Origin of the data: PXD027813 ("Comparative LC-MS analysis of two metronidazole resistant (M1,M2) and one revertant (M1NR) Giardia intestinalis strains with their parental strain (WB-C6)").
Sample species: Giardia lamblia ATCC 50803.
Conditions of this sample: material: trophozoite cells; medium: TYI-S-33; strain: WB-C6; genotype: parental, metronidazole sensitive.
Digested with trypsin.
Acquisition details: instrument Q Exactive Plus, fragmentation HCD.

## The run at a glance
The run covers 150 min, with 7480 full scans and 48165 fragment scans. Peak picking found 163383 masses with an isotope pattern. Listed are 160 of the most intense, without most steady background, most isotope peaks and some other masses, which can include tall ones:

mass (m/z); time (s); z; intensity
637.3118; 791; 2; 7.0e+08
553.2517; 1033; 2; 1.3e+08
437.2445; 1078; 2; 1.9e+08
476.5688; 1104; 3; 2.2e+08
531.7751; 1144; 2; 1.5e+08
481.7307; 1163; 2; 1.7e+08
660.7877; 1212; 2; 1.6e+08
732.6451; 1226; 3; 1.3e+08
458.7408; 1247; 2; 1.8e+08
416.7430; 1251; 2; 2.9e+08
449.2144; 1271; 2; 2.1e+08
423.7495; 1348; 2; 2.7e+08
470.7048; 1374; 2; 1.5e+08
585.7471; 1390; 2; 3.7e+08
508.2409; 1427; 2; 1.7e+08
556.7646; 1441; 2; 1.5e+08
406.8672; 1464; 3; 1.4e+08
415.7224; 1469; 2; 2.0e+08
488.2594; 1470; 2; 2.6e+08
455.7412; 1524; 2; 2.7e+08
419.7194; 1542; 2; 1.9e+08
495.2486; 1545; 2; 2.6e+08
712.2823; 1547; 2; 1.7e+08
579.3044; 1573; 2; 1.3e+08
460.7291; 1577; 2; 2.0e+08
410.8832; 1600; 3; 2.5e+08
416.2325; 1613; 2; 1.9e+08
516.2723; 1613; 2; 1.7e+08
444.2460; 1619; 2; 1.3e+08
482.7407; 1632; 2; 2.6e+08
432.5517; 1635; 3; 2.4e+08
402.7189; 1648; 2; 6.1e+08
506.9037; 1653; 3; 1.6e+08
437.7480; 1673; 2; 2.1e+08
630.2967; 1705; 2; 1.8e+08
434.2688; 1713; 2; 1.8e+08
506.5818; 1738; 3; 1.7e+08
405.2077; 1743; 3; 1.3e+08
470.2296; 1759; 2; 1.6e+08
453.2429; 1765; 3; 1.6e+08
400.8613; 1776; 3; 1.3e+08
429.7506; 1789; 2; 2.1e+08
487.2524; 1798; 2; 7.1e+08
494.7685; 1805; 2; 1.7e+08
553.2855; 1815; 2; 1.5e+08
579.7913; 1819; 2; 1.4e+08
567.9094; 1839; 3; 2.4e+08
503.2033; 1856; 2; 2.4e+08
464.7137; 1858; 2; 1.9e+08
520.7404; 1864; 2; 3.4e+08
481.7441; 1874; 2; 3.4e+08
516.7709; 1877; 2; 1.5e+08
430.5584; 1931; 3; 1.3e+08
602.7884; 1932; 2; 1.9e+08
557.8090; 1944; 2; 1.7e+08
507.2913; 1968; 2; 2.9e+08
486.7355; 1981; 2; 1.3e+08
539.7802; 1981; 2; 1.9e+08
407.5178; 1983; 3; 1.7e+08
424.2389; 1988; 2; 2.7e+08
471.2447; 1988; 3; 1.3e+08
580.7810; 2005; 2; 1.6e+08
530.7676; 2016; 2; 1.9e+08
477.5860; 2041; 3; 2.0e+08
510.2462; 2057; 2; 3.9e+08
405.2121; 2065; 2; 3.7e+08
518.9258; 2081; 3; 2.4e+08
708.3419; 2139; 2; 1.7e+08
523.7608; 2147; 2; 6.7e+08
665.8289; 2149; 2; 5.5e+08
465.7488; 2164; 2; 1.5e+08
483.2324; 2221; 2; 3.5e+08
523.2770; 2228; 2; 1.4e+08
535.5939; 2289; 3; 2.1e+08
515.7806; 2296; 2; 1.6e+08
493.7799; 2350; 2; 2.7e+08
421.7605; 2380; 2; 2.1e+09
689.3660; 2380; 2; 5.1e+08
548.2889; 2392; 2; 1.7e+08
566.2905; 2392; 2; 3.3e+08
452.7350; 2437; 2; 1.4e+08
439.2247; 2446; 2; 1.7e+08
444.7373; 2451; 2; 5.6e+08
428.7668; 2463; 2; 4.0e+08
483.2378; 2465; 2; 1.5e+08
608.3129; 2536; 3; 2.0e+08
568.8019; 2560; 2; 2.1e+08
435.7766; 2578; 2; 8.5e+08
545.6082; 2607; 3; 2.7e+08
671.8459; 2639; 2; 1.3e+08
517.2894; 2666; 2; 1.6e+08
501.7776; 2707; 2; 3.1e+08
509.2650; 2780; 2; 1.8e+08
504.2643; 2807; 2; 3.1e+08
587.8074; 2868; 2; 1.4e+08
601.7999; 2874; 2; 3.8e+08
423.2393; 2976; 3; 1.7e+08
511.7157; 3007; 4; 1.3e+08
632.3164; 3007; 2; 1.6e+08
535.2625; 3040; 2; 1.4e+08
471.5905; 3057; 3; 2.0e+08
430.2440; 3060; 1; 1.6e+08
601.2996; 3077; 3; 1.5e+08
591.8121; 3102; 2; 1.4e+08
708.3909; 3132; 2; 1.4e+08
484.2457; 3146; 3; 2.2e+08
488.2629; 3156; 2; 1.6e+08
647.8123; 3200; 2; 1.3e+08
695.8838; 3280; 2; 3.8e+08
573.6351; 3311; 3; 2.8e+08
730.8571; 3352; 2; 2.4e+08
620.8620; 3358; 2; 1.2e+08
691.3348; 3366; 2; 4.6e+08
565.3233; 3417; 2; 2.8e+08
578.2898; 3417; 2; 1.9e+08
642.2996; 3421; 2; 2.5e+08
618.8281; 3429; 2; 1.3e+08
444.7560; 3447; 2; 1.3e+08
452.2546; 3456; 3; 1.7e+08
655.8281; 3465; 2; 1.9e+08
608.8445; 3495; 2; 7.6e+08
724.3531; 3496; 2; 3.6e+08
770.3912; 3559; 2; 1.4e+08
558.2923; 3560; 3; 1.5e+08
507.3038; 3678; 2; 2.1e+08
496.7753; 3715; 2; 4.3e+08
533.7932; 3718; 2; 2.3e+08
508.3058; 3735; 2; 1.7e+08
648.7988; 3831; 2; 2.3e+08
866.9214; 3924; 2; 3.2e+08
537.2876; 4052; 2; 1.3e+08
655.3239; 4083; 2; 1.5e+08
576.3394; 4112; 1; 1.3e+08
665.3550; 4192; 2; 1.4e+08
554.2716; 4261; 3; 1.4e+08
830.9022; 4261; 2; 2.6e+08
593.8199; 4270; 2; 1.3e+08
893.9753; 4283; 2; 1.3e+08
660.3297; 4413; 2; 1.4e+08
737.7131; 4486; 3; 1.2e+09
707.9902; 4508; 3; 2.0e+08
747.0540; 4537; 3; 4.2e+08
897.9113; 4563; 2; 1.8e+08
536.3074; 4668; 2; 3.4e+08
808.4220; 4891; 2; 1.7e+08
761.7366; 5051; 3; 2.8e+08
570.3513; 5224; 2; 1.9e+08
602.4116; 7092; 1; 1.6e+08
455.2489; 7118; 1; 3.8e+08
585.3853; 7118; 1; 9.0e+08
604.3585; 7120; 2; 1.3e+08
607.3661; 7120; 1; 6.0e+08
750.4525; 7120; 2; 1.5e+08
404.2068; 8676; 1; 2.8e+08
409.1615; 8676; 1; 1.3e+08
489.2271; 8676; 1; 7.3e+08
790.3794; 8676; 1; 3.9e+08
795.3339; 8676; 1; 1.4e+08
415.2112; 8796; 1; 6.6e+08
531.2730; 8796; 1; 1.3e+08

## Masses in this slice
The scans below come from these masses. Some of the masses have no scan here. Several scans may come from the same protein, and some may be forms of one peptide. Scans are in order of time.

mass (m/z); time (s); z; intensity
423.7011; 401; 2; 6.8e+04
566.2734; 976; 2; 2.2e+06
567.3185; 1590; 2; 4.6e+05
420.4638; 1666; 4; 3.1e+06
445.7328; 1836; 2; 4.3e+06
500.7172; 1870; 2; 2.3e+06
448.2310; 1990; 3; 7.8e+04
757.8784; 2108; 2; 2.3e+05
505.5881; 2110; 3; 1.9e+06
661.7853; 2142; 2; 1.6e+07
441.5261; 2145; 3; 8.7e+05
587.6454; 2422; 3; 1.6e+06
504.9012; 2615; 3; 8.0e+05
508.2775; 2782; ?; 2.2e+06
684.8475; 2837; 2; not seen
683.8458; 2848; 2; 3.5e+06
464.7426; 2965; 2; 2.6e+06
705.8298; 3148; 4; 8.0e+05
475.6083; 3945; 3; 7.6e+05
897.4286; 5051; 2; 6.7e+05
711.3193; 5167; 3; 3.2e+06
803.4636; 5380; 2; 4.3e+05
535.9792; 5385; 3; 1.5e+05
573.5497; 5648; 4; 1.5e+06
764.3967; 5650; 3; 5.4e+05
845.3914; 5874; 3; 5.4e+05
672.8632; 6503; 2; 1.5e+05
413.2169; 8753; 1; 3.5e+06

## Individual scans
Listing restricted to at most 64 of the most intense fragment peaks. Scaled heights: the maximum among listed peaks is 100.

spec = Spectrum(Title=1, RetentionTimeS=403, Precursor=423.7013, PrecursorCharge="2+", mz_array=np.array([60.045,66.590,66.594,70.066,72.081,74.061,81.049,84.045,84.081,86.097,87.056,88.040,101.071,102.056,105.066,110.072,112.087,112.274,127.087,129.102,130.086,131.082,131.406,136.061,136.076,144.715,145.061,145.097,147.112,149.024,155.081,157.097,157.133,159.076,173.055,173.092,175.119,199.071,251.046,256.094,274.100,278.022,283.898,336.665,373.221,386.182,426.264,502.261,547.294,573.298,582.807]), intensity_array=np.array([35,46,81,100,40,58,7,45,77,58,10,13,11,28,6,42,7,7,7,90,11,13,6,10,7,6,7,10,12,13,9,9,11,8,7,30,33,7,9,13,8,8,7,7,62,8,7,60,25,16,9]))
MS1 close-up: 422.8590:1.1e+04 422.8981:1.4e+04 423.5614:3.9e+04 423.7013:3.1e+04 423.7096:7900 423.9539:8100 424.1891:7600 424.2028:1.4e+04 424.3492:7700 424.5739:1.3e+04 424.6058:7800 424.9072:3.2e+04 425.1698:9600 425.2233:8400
Labelled peaks: {"175.119": "y1", "373.221": "y3", "502.261": "y4", "573.298": "y5", "173.055": "b2", "274.100": "b3", "386.182": "y7-H2O++", "256.094": "b3-H2O", "145.061": "a2", "70.066": "immonium P", "74.061": "immonium T", "84.045": "immonium E-H2O", "88.040": "immonium D", "102.056": "immonium E", "112.087": "immonium R-NH3"}
Top candidate: GDTAEPTR (98%)
Protein: Ribosomal protein S27a (GL50803_0016298, A8BNY1)

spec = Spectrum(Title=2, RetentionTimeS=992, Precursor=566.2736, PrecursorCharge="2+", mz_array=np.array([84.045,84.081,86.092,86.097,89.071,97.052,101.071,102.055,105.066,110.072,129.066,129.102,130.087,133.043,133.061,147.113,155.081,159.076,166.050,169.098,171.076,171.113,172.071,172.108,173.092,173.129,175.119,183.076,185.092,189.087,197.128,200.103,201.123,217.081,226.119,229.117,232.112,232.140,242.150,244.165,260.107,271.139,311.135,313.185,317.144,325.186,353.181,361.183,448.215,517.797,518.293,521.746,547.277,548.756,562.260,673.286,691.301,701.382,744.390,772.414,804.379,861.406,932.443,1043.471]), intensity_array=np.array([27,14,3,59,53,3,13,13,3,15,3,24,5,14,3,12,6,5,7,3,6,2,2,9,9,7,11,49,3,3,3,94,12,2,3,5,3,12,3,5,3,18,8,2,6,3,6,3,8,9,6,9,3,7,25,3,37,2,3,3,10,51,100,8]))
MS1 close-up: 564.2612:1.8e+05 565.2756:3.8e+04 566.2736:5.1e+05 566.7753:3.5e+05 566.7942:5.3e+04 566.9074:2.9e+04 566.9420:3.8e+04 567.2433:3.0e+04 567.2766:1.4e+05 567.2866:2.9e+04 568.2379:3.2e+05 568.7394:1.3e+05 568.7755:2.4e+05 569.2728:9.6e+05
Labelled peaks: {"175.119": "y1", "232.140": "y2", "361.183": "y3", "448.215": "y4", "562.260": "y5", "691.301": "y6", "804.379": "y7", "861.406": "y8", "932.443": "y9", "200.103": "b2", "271.139": "b3", "673.286": "y6-H2O", "1043.471": "y10-NH3", "521.746": "y10-H2O++", "183.076": "b2-NH3", "311.135": "b4-NH3", "172.108": "a2", "129.066": "internal AG", "171.113": "internal GL", "189.087": "internal SE-CO", "217.081": "internal SE", "242.150": "internal AGL", "84.045": "immonium E-H2O", "86.097": "immonium L/I", "101.071": "immonium Q", "102.055": "immonium E"}
Top candidate: AQAGLENSEGR (99%)
Protein: Kinase, NEK (GL50803_0016967, A8B932)

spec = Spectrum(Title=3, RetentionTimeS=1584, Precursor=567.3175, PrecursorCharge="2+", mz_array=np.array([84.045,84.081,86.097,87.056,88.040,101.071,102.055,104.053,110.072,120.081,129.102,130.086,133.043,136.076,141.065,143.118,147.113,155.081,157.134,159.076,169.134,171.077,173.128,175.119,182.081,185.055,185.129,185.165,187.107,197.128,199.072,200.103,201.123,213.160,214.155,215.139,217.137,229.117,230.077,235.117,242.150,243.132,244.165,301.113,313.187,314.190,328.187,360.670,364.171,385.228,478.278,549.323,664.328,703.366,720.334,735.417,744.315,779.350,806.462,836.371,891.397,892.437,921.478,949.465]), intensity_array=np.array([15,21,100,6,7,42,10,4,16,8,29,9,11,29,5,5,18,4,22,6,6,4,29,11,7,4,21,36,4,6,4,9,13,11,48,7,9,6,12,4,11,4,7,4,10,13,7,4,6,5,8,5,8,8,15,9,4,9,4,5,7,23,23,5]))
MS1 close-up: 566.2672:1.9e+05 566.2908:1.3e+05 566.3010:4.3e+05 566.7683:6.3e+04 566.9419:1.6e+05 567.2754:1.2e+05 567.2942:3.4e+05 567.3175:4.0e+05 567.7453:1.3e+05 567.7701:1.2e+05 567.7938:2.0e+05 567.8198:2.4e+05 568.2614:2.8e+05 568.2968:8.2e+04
Labelled peaks: {"147.113": "y1", "244.165": "y2", "478.278": "y4", "735.417": "y7", "921.478": "y9", "213.160": "b2", "328.187": "b3", "129.102": "y1-H2O", "130.086": "y1-NH3", "185.165": "a2", "84.081": "immonium K-NH3", "86.097": "immonium L/I", "88.040": "immonium D", "110.072": "immonium H"}
Top candidate: LVDASVAPHPK (99%)
Protein: Uncharacterized protein (GL50803_0015847, A8BZ00)

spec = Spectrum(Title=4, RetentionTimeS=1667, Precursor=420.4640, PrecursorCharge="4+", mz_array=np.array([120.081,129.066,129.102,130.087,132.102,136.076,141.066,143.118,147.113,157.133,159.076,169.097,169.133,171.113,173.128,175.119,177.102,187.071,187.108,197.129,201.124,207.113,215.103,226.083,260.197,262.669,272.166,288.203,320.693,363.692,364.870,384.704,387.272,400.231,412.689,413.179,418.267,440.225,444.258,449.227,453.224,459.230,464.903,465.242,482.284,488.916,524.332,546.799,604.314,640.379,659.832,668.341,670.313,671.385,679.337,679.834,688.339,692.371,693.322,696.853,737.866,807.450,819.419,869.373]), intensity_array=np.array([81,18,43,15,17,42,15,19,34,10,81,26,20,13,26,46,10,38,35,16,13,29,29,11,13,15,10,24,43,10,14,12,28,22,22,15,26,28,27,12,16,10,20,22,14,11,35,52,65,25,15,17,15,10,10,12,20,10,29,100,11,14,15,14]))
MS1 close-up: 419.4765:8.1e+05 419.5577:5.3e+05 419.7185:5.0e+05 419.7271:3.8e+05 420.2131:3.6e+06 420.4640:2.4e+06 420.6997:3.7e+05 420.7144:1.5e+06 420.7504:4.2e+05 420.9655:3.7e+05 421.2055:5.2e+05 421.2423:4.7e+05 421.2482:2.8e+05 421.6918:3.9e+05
Labelled peaks: {"175.119": "y1", "288.203": "y2", "387.272": "y3", "524.332": "y4", "262.669": "y4++", "807.450": "y7", "482.284": "y8++", "546.799": "y9++", "364.870": "y9+++", "604.314": "y10++", "668.341": "y11++", "696.853": "y12++", "464.903": "y12+++", "215.103": "b2", "659.832": "y11-NH3++", "688.339": "y12-NH3++", "187.108": "a2", "440.225": "internal RPAD", "465.242": "y12+++ iso1"}
Top candidate: VDAGQDERPADHVIR at M+1 (99%)
Protein: Kinase, NEK (GL50803_0016967, A8B932)

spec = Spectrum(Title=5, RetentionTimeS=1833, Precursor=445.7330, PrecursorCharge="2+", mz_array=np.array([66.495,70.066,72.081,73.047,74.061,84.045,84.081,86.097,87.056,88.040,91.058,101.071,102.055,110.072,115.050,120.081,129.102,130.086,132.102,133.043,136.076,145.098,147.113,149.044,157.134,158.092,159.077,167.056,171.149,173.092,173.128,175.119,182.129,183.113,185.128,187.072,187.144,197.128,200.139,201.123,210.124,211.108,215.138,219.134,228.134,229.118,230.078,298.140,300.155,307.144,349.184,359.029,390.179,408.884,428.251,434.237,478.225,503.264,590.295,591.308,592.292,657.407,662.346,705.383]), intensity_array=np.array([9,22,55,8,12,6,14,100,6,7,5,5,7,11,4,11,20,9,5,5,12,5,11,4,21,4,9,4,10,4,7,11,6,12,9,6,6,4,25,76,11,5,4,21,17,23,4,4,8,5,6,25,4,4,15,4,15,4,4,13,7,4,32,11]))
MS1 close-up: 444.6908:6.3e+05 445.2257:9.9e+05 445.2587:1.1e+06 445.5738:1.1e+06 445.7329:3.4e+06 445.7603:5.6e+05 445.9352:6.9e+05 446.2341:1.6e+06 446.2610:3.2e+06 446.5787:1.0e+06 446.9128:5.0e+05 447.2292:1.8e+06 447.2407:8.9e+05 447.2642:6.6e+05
Labelled peaks: {"175.119": "y1", "349.184": "y3", "478.225": "y4", "591.308": "y5", "662.346": "y6", "229.118": "b2", "300.155": "b3", "158.092": "y1-NH3", "211.108": "b2-H2O", "88.040": "a1", "201.123": "a2", "84.045": "immonium E-H2O", "86.097": "immonium L/I", "102.055": "immonium E"}
Top candidate: DIAIESSR (99%)
Protein: Kinase, NEK (GL50803_0016967, A8B932)

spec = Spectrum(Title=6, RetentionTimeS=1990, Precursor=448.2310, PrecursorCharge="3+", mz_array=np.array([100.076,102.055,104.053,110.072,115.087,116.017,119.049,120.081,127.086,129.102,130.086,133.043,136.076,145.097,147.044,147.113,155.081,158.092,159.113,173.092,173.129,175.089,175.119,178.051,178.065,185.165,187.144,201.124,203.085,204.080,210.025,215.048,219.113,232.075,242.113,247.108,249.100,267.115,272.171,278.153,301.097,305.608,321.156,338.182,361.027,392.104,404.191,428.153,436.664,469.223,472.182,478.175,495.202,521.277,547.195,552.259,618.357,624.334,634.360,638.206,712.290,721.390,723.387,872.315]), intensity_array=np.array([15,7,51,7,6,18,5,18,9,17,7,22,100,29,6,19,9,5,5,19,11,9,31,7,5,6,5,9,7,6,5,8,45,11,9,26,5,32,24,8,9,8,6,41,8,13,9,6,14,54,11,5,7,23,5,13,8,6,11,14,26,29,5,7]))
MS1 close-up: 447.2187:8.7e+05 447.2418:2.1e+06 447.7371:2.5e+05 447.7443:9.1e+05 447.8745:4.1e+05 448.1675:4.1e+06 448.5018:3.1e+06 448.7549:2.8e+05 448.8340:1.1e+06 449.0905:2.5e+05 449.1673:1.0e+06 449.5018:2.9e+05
Labelled peaks: {"147.113": "y1", "201.124": "b2", "338.182": "b3", "469.223": "b4", "129.102": "y1-H2O", "130.086": "y1-NH3", "173.129": "a2", "104.053": "immonium M", "110.072": "immonium H"}
Top candidate: ISHMGKDTTQPK (25%); else something unlisted (75%)
Protein: Uncharacterized protein (GL50803_0024980, D3KG13), if the peptide is right

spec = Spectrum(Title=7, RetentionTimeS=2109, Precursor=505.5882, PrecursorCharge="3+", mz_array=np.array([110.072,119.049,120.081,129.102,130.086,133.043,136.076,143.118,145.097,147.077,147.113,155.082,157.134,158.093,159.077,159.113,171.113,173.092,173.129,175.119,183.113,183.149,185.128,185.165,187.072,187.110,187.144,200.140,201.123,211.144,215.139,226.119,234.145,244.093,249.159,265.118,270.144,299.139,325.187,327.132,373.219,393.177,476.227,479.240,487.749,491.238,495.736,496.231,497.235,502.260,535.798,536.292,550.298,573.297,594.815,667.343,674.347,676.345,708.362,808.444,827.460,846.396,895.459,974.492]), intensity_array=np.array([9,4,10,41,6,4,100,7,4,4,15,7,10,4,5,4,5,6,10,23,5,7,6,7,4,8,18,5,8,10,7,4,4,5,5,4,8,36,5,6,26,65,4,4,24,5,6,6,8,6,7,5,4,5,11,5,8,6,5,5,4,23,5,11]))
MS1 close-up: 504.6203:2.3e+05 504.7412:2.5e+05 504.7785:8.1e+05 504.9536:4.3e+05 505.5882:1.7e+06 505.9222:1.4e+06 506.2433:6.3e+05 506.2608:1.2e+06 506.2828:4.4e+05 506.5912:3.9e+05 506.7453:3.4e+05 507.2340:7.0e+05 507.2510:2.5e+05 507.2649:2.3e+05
Against scan 1, the neutral mass is about 668.35 Da heavier. The peaks in common include that scan's y1, y3, y4 and y5.
Labelled peaks: {"175.119": "y1", "373.219": "y3", "187.110": "y3++", "502.260": "y4", "573.297": "y5", "674.347": "y6", "846.396": "y8", "974.492": "y9", "487.749": "y9++", "594.815": "y11++", "676.345": "y12++", "327.132": "b2", "158.093": "y1-NH3", "479.240": "y9-NH3++", "667.343": "y12-H2O++", "299.139": "a2", "145.097": "internal TA-CO", "155.082": "internal TA-H2O", "173.092": "internal TA", "187.144": "internal TI-CO", "215.139": "internal TI", "265.118": "internal YT", "136.076": "immonium Y"}
Top candidate: YYTIKGDTAEPTR (99%)
Protein: Ribosomal protein S27a (GL50803_0016298, A8BNY1)

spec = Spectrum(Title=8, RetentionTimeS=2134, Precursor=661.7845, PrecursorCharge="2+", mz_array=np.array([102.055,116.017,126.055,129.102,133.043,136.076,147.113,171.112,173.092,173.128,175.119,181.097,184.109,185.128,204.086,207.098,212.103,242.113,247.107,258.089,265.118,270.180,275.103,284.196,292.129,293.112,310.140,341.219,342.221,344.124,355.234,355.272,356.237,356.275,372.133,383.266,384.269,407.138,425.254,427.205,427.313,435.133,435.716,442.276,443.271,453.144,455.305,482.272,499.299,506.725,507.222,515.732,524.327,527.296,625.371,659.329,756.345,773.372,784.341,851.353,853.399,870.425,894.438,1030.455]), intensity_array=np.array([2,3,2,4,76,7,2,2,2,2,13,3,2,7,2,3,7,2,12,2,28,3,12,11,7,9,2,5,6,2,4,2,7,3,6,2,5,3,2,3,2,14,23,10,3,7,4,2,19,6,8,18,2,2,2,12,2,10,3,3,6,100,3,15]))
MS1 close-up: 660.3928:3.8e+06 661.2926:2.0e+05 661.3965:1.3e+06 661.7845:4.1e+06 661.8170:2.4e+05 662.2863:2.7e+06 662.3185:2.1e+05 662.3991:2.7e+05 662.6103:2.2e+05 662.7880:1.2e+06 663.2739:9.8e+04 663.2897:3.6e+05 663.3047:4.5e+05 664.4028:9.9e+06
Labelled peaks: {"175.119": "y1", "442.276": "y4", "499.299": "y5", "659.329": "y6", "773.372": "y7", "870.425": "y8", "435.716": "y8++", "1030.455": "y9", "515.732": "y9++", "293.112": "b2", "453.144": "b3", "425.254": "y4-NH3", "482.272": "y5-NH3", "756.345": "y7-NH3", "853.399": "y8-NH3", "427.205": "y8-NH3++", "507.222": "y9-NH3++", "275.103": "b2-H2O", "435.133": "b3-H2O", "102.055": "a1", "265.118": "a2", "171.112": "internal GI", "184.109": "internal PN-CO", "212.103": "internal PN", "258.089": "internal C[Carbamidomethyl]P", "372.133": "internal C[Carbamidomethyl]PN", "133.043": "immonium C(cam)", "136.076": "immonium Y"}
Top candidate: EYC[Carbamidomethyl]PNC[Carbamidomethyl]GPGIR (99%)
Protein: Ribosomal protein S27a (GL50803_0016298, A8BNY1)

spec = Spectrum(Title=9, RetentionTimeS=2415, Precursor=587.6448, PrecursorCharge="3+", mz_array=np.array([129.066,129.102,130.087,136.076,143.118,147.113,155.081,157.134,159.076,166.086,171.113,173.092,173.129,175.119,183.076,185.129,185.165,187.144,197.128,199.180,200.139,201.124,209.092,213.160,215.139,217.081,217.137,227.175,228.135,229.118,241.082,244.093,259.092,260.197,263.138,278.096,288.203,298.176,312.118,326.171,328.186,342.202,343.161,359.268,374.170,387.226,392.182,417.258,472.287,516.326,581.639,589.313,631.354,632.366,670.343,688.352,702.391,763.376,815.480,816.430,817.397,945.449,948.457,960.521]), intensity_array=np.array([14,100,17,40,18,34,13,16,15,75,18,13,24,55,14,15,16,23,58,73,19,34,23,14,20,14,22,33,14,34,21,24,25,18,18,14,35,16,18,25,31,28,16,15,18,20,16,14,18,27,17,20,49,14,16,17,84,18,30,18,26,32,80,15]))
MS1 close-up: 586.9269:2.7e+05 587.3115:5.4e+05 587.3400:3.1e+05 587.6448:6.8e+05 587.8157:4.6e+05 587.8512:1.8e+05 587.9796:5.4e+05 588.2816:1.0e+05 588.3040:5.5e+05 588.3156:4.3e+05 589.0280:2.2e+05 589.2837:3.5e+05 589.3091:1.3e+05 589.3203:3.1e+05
Labelled peaks: {"175.119": "y1", "417.258": "y3", "516.326": "y4", "631.354": "y5", "702.391": "y6", "815.480": "y7", "173.092": "b3++", "688.352": "b6", "817.397": "b7", "945.449": "b8", "670.343": "b6-H2O", "581.639": "p-NH3+++"}
Top candidate: KSEEITEQLADVNKR at M+1 (99%)
Protein: Uncharacterized protein (GL50803_0015847, A8BZ00)

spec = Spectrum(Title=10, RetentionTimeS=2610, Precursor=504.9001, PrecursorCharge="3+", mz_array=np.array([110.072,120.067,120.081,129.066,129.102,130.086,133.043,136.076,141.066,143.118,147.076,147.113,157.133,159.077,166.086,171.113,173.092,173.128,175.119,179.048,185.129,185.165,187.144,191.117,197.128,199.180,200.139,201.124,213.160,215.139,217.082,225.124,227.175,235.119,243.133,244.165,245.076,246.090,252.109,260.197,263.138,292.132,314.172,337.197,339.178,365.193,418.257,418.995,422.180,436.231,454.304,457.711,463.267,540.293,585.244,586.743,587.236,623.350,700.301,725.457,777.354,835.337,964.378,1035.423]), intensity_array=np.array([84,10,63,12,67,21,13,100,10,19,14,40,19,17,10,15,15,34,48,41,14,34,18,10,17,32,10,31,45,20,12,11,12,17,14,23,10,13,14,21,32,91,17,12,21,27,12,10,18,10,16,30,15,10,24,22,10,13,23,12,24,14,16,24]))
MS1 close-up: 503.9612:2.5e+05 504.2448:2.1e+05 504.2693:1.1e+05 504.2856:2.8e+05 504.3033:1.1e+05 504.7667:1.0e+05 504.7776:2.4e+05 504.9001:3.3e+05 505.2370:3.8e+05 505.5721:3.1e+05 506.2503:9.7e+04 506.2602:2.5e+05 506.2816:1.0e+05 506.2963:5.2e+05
Labelled peaks: {"175.119": "y1", "422.180": "y3", "585.244": "y4", "835.337": "y6", "964.378": "y7", "1035.423": "y8", "586.743": "y9++", "700.301": "y12++", "171.113": "b2", "143.118": "a2", "200.139": "a3", "365.193": "internal GGLH", "110.072": "immonium H", "133.043": "immonium C(cam)", "136.076": "immonium Y"}
Top candidate: LGGLHAESYYC[Carbamidomethyl]SR (99%)
Protein: Kinase, NEK (GL50803_0016967, A8B932)

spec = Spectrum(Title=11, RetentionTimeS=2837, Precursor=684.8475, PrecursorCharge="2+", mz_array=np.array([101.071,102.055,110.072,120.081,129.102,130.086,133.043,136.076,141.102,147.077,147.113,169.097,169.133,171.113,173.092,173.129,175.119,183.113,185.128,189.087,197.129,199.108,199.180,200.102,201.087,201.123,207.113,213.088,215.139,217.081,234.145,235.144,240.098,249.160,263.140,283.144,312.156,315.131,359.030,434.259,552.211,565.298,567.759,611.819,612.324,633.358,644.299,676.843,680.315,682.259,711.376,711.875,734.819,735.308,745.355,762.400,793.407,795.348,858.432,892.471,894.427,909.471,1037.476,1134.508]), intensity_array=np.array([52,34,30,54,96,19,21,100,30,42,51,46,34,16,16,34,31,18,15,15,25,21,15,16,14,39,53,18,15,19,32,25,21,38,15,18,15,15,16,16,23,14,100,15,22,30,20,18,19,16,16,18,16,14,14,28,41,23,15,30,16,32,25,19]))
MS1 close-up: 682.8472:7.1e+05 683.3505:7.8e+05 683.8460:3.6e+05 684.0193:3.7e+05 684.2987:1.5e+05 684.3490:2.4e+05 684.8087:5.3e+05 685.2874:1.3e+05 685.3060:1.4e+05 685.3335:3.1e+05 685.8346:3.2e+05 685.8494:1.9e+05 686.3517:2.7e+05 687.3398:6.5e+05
Labelled peaks: {"147.113": "y1", "234.145": "y2", "434.259": "y4", "633.358": "y6", "762.400": "y7", "909.471": "y8", "201.123": "b2", "129.102": "y1-H2O", "130.086": "y1-NH3", "183.113": "b2-H2O", "312.156": "b3-H2O", "173.129": "a2", "101.071": "immonium Q", "102.055": "immonium E", "120.081": "immonium F"}
Top candidate: LSEQFEAQSISK at M+2 (99%)
Protein: Uncharacterized protein (GL50803_0015847, A8BZ00)

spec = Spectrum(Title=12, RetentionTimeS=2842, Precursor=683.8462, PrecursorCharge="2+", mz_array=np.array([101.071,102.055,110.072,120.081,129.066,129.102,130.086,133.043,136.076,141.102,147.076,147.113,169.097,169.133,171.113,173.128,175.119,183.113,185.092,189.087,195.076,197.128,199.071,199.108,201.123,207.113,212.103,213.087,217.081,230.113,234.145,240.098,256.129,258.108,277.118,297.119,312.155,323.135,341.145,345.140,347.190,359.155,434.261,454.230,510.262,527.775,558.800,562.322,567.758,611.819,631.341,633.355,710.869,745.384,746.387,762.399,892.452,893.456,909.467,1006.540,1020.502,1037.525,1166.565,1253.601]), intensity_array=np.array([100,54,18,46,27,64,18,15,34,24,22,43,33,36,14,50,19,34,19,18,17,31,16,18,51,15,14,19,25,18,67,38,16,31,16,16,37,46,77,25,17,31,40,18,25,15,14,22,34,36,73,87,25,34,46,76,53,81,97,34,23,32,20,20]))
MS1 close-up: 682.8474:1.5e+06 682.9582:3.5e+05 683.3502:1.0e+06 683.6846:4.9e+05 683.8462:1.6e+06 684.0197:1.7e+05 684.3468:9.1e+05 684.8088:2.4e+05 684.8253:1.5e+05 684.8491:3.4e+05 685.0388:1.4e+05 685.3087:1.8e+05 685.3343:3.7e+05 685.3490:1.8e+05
Labelled peaks: {"147.113": "y1", "234.145": "y2", "434.261": "y4", "562.322": "y5", "633.355": "y6", "762.399": "y7", "909.467": "y8", "1037.525": "y9", "1166.565": "y10", "1253.601": "y11", "201.123": "b2", "129.102": "y1-H2O", "130.086": "y1-NH3", "1020.502": "y9-NH3", "510.262": "y9-H2O++", "183.113": "b2-H2O", "312.155": "b3-H2O", "173.128": "a2", "345.140": "internal SEQ", "101.071": "immonium Q", "102.055": "immonium E", "120.081": "immonium F"}
Top candidate: LSEQFEAQSISK (99%)
Protein: Uncharacterized protein (GL50803_0015847, A8BZ00)
Probable second peptide in the scan: ETQIFNPSSGGVK/2 at m/z 682.35, with b3 359.155, y7 631.341, y8 745.384, y9 892.452

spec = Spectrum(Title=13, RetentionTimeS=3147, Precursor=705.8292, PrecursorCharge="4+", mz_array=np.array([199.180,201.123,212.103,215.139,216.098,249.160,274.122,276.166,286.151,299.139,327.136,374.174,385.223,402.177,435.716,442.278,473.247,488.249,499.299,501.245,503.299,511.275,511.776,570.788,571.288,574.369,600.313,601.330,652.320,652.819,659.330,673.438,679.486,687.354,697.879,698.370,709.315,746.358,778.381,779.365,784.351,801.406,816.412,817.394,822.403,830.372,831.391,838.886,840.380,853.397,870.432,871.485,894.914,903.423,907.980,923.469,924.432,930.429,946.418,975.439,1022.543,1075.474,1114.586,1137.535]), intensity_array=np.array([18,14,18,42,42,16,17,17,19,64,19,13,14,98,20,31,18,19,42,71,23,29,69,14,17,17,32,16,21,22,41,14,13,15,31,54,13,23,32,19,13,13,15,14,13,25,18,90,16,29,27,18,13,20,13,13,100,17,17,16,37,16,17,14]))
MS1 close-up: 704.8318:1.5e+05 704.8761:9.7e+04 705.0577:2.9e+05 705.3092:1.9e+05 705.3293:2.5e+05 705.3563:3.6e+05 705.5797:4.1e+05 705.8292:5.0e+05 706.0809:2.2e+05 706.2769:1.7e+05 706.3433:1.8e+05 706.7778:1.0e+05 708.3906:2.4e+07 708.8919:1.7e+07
Labelled peaks: {"442.278": "y4", "499.299": "y5", "659.330": "y6", "870.432": "y8", "435.716": "y8++", "838.886": "y14++", "903.423": "y15++", "1075.474": "y19++", "831.391": "y22+++", "327.136": "b2", "894.914": "b15++", "853.397": "y8-NH3", "830.372": "y14-NH3++", "924.432": "b8-H2O", "299.139": "a2", "212.103": "internal GPG"}
Top candidate: YYTIKGDTAEPTREYC[Carbamidomethyl]PNC[Carbamidomethyl]GPGIR at M+2 (90%)
Protein: Ribosomal protein S27a (GL50803_0016298, A8BNY1)

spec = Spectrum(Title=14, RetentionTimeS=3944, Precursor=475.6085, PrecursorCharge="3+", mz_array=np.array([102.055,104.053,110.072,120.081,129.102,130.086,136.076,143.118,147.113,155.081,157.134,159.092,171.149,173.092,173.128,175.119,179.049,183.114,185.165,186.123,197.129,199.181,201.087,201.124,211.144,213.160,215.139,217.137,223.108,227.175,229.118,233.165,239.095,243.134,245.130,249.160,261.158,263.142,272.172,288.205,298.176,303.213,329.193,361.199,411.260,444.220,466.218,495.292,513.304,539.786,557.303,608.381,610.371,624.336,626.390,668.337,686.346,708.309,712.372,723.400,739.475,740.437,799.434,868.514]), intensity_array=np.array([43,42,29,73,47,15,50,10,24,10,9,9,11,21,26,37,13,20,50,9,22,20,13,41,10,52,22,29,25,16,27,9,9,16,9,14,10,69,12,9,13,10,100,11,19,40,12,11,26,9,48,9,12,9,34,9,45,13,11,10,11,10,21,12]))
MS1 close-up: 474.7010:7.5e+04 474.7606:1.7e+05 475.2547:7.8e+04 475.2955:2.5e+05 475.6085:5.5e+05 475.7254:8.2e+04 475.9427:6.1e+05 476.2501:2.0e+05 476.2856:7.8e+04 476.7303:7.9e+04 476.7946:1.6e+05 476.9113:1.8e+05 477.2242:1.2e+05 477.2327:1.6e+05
Labelled peaks: {"175.119": "y1", "272.172": "y2", "329.193": "y3", "444.220": "y4", "557.303": "y5", "686.346": "y6", "799.434": "y7", "513.304": "b5", "626.390": "b6", "739.475": "b7", "868.514": "b8", "668.337": "y6-H2O", "495.292": "b5-H2O", "608.381": "b6-H2O", "298.176": "internal PSL", "411.260": "internal PSLL", "102.055": "immonium E"}
Top candidate: KSPSLLLELDGPR (99%)
Protein: Kinase, NEK (GL50803_0016967, A8B932)

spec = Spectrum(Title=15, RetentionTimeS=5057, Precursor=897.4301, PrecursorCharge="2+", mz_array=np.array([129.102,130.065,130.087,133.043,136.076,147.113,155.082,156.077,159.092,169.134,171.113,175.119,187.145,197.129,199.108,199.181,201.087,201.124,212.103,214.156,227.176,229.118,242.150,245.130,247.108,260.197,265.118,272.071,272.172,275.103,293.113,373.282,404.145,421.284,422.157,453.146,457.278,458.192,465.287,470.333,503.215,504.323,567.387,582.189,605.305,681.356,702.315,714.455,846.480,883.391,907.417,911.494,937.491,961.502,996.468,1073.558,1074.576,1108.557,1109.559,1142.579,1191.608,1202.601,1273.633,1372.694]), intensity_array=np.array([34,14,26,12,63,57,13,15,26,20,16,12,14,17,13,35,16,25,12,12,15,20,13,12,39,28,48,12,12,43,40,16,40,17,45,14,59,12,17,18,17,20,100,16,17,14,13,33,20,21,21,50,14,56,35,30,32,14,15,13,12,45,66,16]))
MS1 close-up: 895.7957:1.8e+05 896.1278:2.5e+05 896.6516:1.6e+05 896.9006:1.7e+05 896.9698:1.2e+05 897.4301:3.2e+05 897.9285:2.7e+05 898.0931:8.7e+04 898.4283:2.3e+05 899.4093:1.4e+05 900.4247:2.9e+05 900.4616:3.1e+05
Labelled peaks: {"147.113": "y1", "260.197": "y2", "373.282": "y3", "470.333": "y4", "567.387": "y5", "714.455": "y6", "1073.558": "y9", "1202.601": "y10", "1273.633": "y11", "1372.694": "y12", "293.113": "b2", "422.157": "b3", "129.102": "y1-H2O", "130.087": "y1-NH3", "275.103": "b2-H2O", "404.145": "b3-H2O", "503.215": "b4-H2O", "265.118": "a2", "171.113": "internal VA", "199.181": "internal LI-CO", "201.087": "internal AE", "201.124": "internal EV-CO", "227.176": "internal LI", "229.118": "internal EV", "245.130": "internal FP", "421.284": "internal PPLI", "136.076": "immonium Y"}
Top candidate: EYEVAEDEDFPPLIK (99%)
Protein: Kinase, NEK (GL50803_0016967, A8B932)

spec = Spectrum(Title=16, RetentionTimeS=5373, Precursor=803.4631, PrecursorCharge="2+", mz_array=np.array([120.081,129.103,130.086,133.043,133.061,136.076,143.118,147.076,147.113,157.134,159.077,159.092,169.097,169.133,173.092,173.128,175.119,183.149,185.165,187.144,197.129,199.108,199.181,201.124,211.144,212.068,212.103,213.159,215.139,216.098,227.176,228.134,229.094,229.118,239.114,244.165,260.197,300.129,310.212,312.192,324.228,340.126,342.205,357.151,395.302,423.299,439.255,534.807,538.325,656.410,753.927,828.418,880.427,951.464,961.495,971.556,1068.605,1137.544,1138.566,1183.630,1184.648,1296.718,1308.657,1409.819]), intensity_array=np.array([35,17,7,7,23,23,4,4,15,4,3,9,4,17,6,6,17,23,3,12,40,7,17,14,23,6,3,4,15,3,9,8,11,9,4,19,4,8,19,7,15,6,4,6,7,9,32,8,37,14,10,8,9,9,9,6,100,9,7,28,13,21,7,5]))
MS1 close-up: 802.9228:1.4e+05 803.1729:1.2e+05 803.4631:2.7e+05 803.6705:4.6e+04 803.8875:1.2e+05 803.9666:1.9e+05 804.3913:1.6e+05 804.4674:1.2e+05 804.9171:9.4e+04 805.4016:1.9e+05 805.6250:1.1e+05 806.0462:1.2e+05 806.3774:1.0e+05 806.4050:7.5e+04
Labelled peaks: {"175.119": "y1", "656.410": "y6", "971.556": "y9", "1068.605": "y10", "534.807": "y10++", "1183.630": "y11", "1296.718": "y12", "753.927": "y14++", "197.129": "b2", "310.212": "b3", "423.299": "b4", "538.325": "b5", "169.133": "a2", "395.302": "a4", "324.228": "internal PIL", "342.205": "internal ILD", "439.255": "internal PILD"}
Top candidate: VPILDPSVEPLLASR (99%)
Protein: Uncharacterized protein (GL50803_0041569, A8BR52)

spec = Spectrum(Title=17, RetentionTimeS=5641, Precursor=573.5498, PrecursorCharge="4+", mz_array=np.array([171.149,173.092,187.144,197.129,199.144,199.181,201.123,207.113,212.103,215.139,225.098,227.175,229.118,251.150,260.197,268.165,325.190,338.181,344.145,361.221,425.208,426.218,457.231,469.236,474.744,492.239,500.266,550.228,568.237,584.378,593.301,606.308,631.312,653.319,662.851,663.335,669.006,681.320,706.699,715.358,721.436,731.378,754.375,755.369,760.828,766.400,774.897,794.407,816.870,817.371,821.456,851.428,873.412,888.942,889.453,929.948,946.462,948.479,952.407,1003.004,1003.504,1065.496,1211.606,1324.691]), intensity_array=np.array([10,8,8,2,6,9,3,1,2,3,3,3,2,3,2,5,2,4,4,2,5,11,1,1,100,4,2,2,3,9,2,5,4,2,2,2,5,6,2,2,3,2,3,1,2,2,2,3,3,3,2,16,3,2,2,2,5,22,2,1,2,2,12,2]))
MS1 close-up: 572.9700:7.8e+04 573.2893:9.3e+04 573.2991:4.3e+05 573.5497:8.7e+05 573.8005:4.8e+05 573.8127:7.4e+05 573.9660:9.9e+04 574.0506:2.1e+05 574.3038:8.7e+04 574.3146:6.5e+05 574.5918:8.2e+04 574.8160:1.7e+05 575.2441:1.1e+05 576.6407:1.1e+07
Labelled peaks: {"260.197": "y2", "187.144": "y3++", "584.378": "y5", "721.436": "y6", "361.221": "y6++", "500.266": "y8++", "1211.606": "y10", "606.308": "y10++", "1324.691": "y11", "662.851": "y11++", "731.378": "y12++", "774.897": "y13++", "888.942": "y15++", "946.462": "y16++", "631.312": "y16+++", "1003.004": "y17++", "669.006": "y17+++", "706.699": "y18+++", "173.092": "b2", "715.358": "b19+++", "268.165": "b3-H2O", "948.479": "b9-H2O", "474.744": "b9-H2O++", "197.129": "internal TL-H2O", "199.181": "internal LL-CO", "201.123": "internal LS", "212.103": "internal PN", "215.139": "internal TL", "225.098": "internal SH", "227.175": "internal LL", "229.118": "internal LD", "251.150": "internal HL", "325.190": "internal PNL", "338.181": "internal LSH", "344.145": "internal LDD", "457.231": "internal LLDD", "1003.504": "y17++ iso1"}
Top candidate: ATLLDDLSHLPDYDHPNLIK at M+1 (99%)
Protein: Kinase, NEK (GL50803_0016967, A8B932)

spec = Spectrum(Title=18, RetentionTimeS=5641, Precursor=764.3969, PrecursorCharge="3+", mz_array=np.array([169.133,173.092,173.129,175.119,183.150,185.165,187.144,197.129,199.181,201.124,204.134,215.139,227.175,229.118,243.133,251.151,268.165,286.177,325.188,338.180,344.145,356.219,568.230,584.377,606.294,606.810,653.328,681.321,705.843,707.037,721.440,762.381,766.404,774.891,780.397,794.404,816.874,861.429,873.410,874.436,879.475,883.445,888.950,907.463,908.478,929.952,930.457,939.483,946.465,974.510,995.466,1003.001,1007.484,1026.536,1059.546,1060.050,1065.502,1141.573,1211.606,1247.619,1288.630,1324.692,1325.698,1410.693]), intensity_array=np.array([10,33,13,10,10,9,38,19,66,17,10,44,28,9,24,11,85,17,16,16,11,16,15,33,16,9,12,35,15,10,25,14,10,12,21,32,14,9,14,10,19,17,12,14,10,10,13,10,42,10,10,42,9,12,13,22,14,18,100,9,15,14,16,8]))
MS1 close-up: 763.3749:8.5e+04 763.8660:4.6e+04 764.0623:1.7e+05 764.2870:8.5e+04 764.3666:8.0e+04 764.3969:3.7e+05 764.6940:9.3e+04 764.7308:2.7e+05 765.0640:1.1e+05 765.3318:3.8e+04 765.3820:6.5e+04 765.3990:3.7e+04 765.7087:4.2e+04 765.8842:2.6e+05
Labelled peaks: {"187.144": "y3++", "584.377": "y5", "721.440": "y6", "1211.606": "y10", "1324.692": "y11", "774.891": "y13++", "888.950": "y15++", "946.465": "y16++", "1003.001": "y17++", "1059.546": "y18++", "173.092": "b2", "286.177": "b3", "268.165": "b3-H2O", "1007.484": "b18-NH3++", "325.188": "internal PNL", "338.180": "internal LSH", "344.145": "internal LDD", "1060.050": "y18++ iso1", "1325.698": "y11 iso1"}
Top candidate: ATLLDDLSHLPDYDHPNLIK at M+1 (99%)
Protein: Kinase, NEK (GL50803_0016967, A8B932)

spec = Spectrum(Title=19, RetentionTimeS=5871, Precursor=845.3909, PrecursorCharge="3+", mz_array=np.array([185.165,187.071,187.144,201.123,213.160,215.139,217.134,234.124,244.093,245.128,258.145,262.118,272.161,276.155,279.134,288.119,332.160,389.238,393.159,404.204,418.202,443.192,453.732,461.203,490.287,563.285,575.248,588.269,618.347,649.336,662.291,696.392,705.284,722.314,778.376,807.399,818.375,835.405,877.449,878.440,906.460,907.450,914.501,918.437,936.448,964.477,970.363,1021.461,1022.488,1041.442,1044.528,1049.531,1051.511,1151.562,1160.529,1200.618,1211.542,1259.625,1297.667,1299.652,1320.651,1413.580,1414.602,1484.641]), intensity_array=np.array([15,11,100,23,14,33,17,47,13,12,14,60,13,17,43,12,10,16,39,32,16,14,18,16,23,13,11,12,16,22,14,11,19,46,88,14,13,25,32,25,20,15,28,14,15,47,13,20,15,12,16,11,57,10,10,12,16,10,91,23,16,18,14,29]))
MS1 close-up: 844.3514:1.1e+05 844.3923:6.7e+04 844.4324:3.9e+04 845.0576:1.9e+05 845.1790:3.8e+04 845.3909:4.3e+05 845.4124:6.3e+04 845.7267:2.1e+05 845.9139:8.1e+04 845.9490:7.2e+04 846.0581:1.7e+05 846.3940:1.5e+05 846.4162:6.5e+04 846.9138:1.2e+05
Labelled peaks: {"276.155": "y2", "389.238": "y3", "490.287": "y4", "618.347": "y5", "778.376": "y6", "877.449": "y7", "964.477": "y8", "1051.511": "y9", "1211.542": "y10", "1484.641": "y13", "215.139": "b2", "936.448": "b8", "1049.531": "b9", "258.145": "y2-H2O", "918.437": "b8-H2O", "187.144": "a2", "332.160": "internal PFS", "461.203": "internal PFSE", "575.248": "internal PFSEN", "722.314": "internal PFSENF"}
Top candidate: TLPFSENFIADSC[Carbamidomethyl]SSVC[Carbamidomethyl]QTLEK at M+1 (99%)
Protein: Uncharacterized protein (GL50803_0015847, A8BZ00)

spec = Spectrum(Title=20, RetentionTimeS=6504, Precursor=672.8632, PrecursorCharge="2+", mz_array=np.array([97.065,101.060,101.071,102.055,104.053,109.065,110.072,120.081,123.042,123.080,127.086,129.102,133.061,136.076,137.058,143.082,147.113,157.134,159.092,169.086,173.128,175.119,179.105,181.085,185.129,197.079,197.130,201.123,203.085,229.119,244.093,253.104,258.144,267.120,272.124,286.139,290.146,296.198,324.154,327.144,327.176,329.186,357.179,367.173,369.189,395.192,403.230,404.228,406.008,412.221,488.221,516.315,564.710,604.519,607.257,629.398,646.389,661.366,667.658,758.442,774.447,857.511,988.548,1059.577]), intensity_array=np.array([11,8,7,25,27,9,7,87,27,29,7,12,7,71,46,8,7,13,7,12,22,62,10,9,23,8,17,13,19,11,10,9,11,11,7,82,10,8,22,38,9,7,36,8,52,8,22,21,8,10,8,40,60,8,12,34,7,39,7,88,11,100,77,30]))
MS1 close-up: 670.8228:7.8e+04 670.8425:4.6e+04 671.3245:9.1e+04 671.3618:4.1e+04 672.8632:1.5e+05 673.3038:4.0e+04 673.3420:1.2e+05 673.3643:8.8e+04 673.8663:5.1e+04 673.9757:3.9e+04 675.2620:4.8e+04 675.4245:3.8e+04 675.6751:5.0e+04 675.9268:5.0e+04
Labelled peaks: {"175.119": "y1", "290.146": "y2", "403.230": "y3", "516.315": "y4", "629.398": "y5", "758.442": "y6", "857.511": "y7", "988.548": "y8", "1059.577": "y9", "286.139": "b3", "357.179": "b4", "488.221": "b5", "258.144": "a3", "157.134": "internal LA-CO", "185.129": "internal LA", "201.123": "internal DL-CO", "203.085": "internal AM", "229.119": "internal DL", "102.055": "immonium E", "104.053": "immonium M"}
Top candidate: GDLAMVELLLDR (99%)
Protein: Kinase, NEK (GL50803_0016967, A8B932)

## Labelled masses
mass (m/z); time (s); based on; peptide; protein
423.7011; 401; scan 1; GDTAEPTR; Ribosomal protein S27a (A8BNY1)
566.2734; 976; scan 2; AQAGLENSEGR; Kinase, NEK (A8B932)
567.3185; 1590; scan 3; LVDASVAPHPK; Uncharacterized protein (A8BZ00)
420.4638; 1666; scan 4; VDAGQDERPADHVIR at M+1; Kinase, NEK (A8B932)
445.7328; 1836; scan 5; DIAIESSR; Kinase, NEK (A8B932)
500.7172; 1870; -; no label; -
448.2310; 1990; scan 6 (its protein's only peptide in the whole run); ISHMGKDTTQPK (only a guess); Uncharacterized protein (D3KG13), if the peptide is right (rests on one peptide)
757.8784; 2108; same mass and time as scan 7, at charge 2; YYTIKGDTAEPTR; Ribosomal protein S27a (A8BNY1)
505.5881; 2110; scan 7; YYTIKGDTAEPTR; Ribosomal protein S27a (A8BNY1)
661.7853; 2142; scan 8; EYC[Carbamidomethyl]PNC[Carbamidomethyl]GPGIR; Ribosomal protein S27a (A8BNY1)
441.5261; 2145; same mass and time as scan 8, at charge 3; EYC[Carbamidomethyl]PNC[Carbamidomethyl]GPGIR; Ribosomal protein S27a (A8BNY1)
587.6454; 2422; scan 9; KSEEITEQLADVNKR at M+1; Uncharacterized protein (A8BZ00)
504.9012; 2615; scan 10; LGGLHAESYYC[Carbamidomethyl]SR; Kinase, NEK (A8B932)
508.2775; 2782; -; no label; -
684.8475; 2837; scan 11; LSEQFEAQSISK at M+2; Uncharacterized protein (A8BZ00)
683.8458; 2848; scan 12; LSEQFEAQSISK; Uncharacterized protein (A8BZ00)
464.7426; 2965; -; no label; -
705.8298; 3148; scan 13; YYTIKGDTAEPTREYC[Carbamidomethyl]PNC[Carbamidomethyl]GPGIR at M+2; Ribosomal protein S27a (A8BNY1)
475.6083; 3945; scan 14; KSPSLLLELDGPR; Kinase, NEK (A8B932)
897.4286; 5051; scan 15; EYEVAEDEDFPPLIK; Kinase, NEK (A8B932)
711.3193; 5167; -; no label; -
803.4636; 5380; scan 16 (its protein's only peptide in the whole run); VPILDPSVEPLLASR; Uncharacterized protein (A8BR52) (rests on one peptide)
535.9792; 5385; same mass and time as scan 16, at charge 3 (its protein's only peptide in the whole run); VPILDPSVEPLLASR; Uncharacterized protein (A8BR52) (rests on one peptide)
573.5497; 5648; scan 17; ATLLDDLSHLPDYDHPNLIK at M+1; Kinase, NEK (A8B932)
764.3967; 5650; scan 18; ATLLDDLSHLPDYDHPNLIK at M+1; Kinase, NEK (A8B932)
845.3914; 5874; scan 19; TLPFSENFIADSC[Carbamidomethyl]SSVC[Carbamidomethyl]QTLEK at M+1; Uncharacterized protein (A8BZ00)
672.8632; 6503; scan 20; GDLAMVELLLDR; Kinase, NEK (A8B932)
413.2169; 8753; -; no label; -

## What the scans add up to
- Scans 1, 7, 8 and 13: 4 peptides of Ribosomal protein S27a (GL50803_0016298, A8BNY1). These scans cover residues 97-120 of its 137 residues.
- Scans 2, 4, 5, 10, 14, 15, 17, 18 and 20: 8 peptides of Kinase, NEK (GL50803_0016967, A8B932). These scans cover residues 53-72, 162-176, 330-342, 348-360, 733-744, 941-955, 1160-1170 and 1301-1308 of its 1419 residues.
- Scans 3, 9, 11, 12 and 19: 4 peptides of Uncharacterized protein (GL50803_0015847, A8BZ00). These scans cover residues 55-99 and 165-179 of its 256 residues.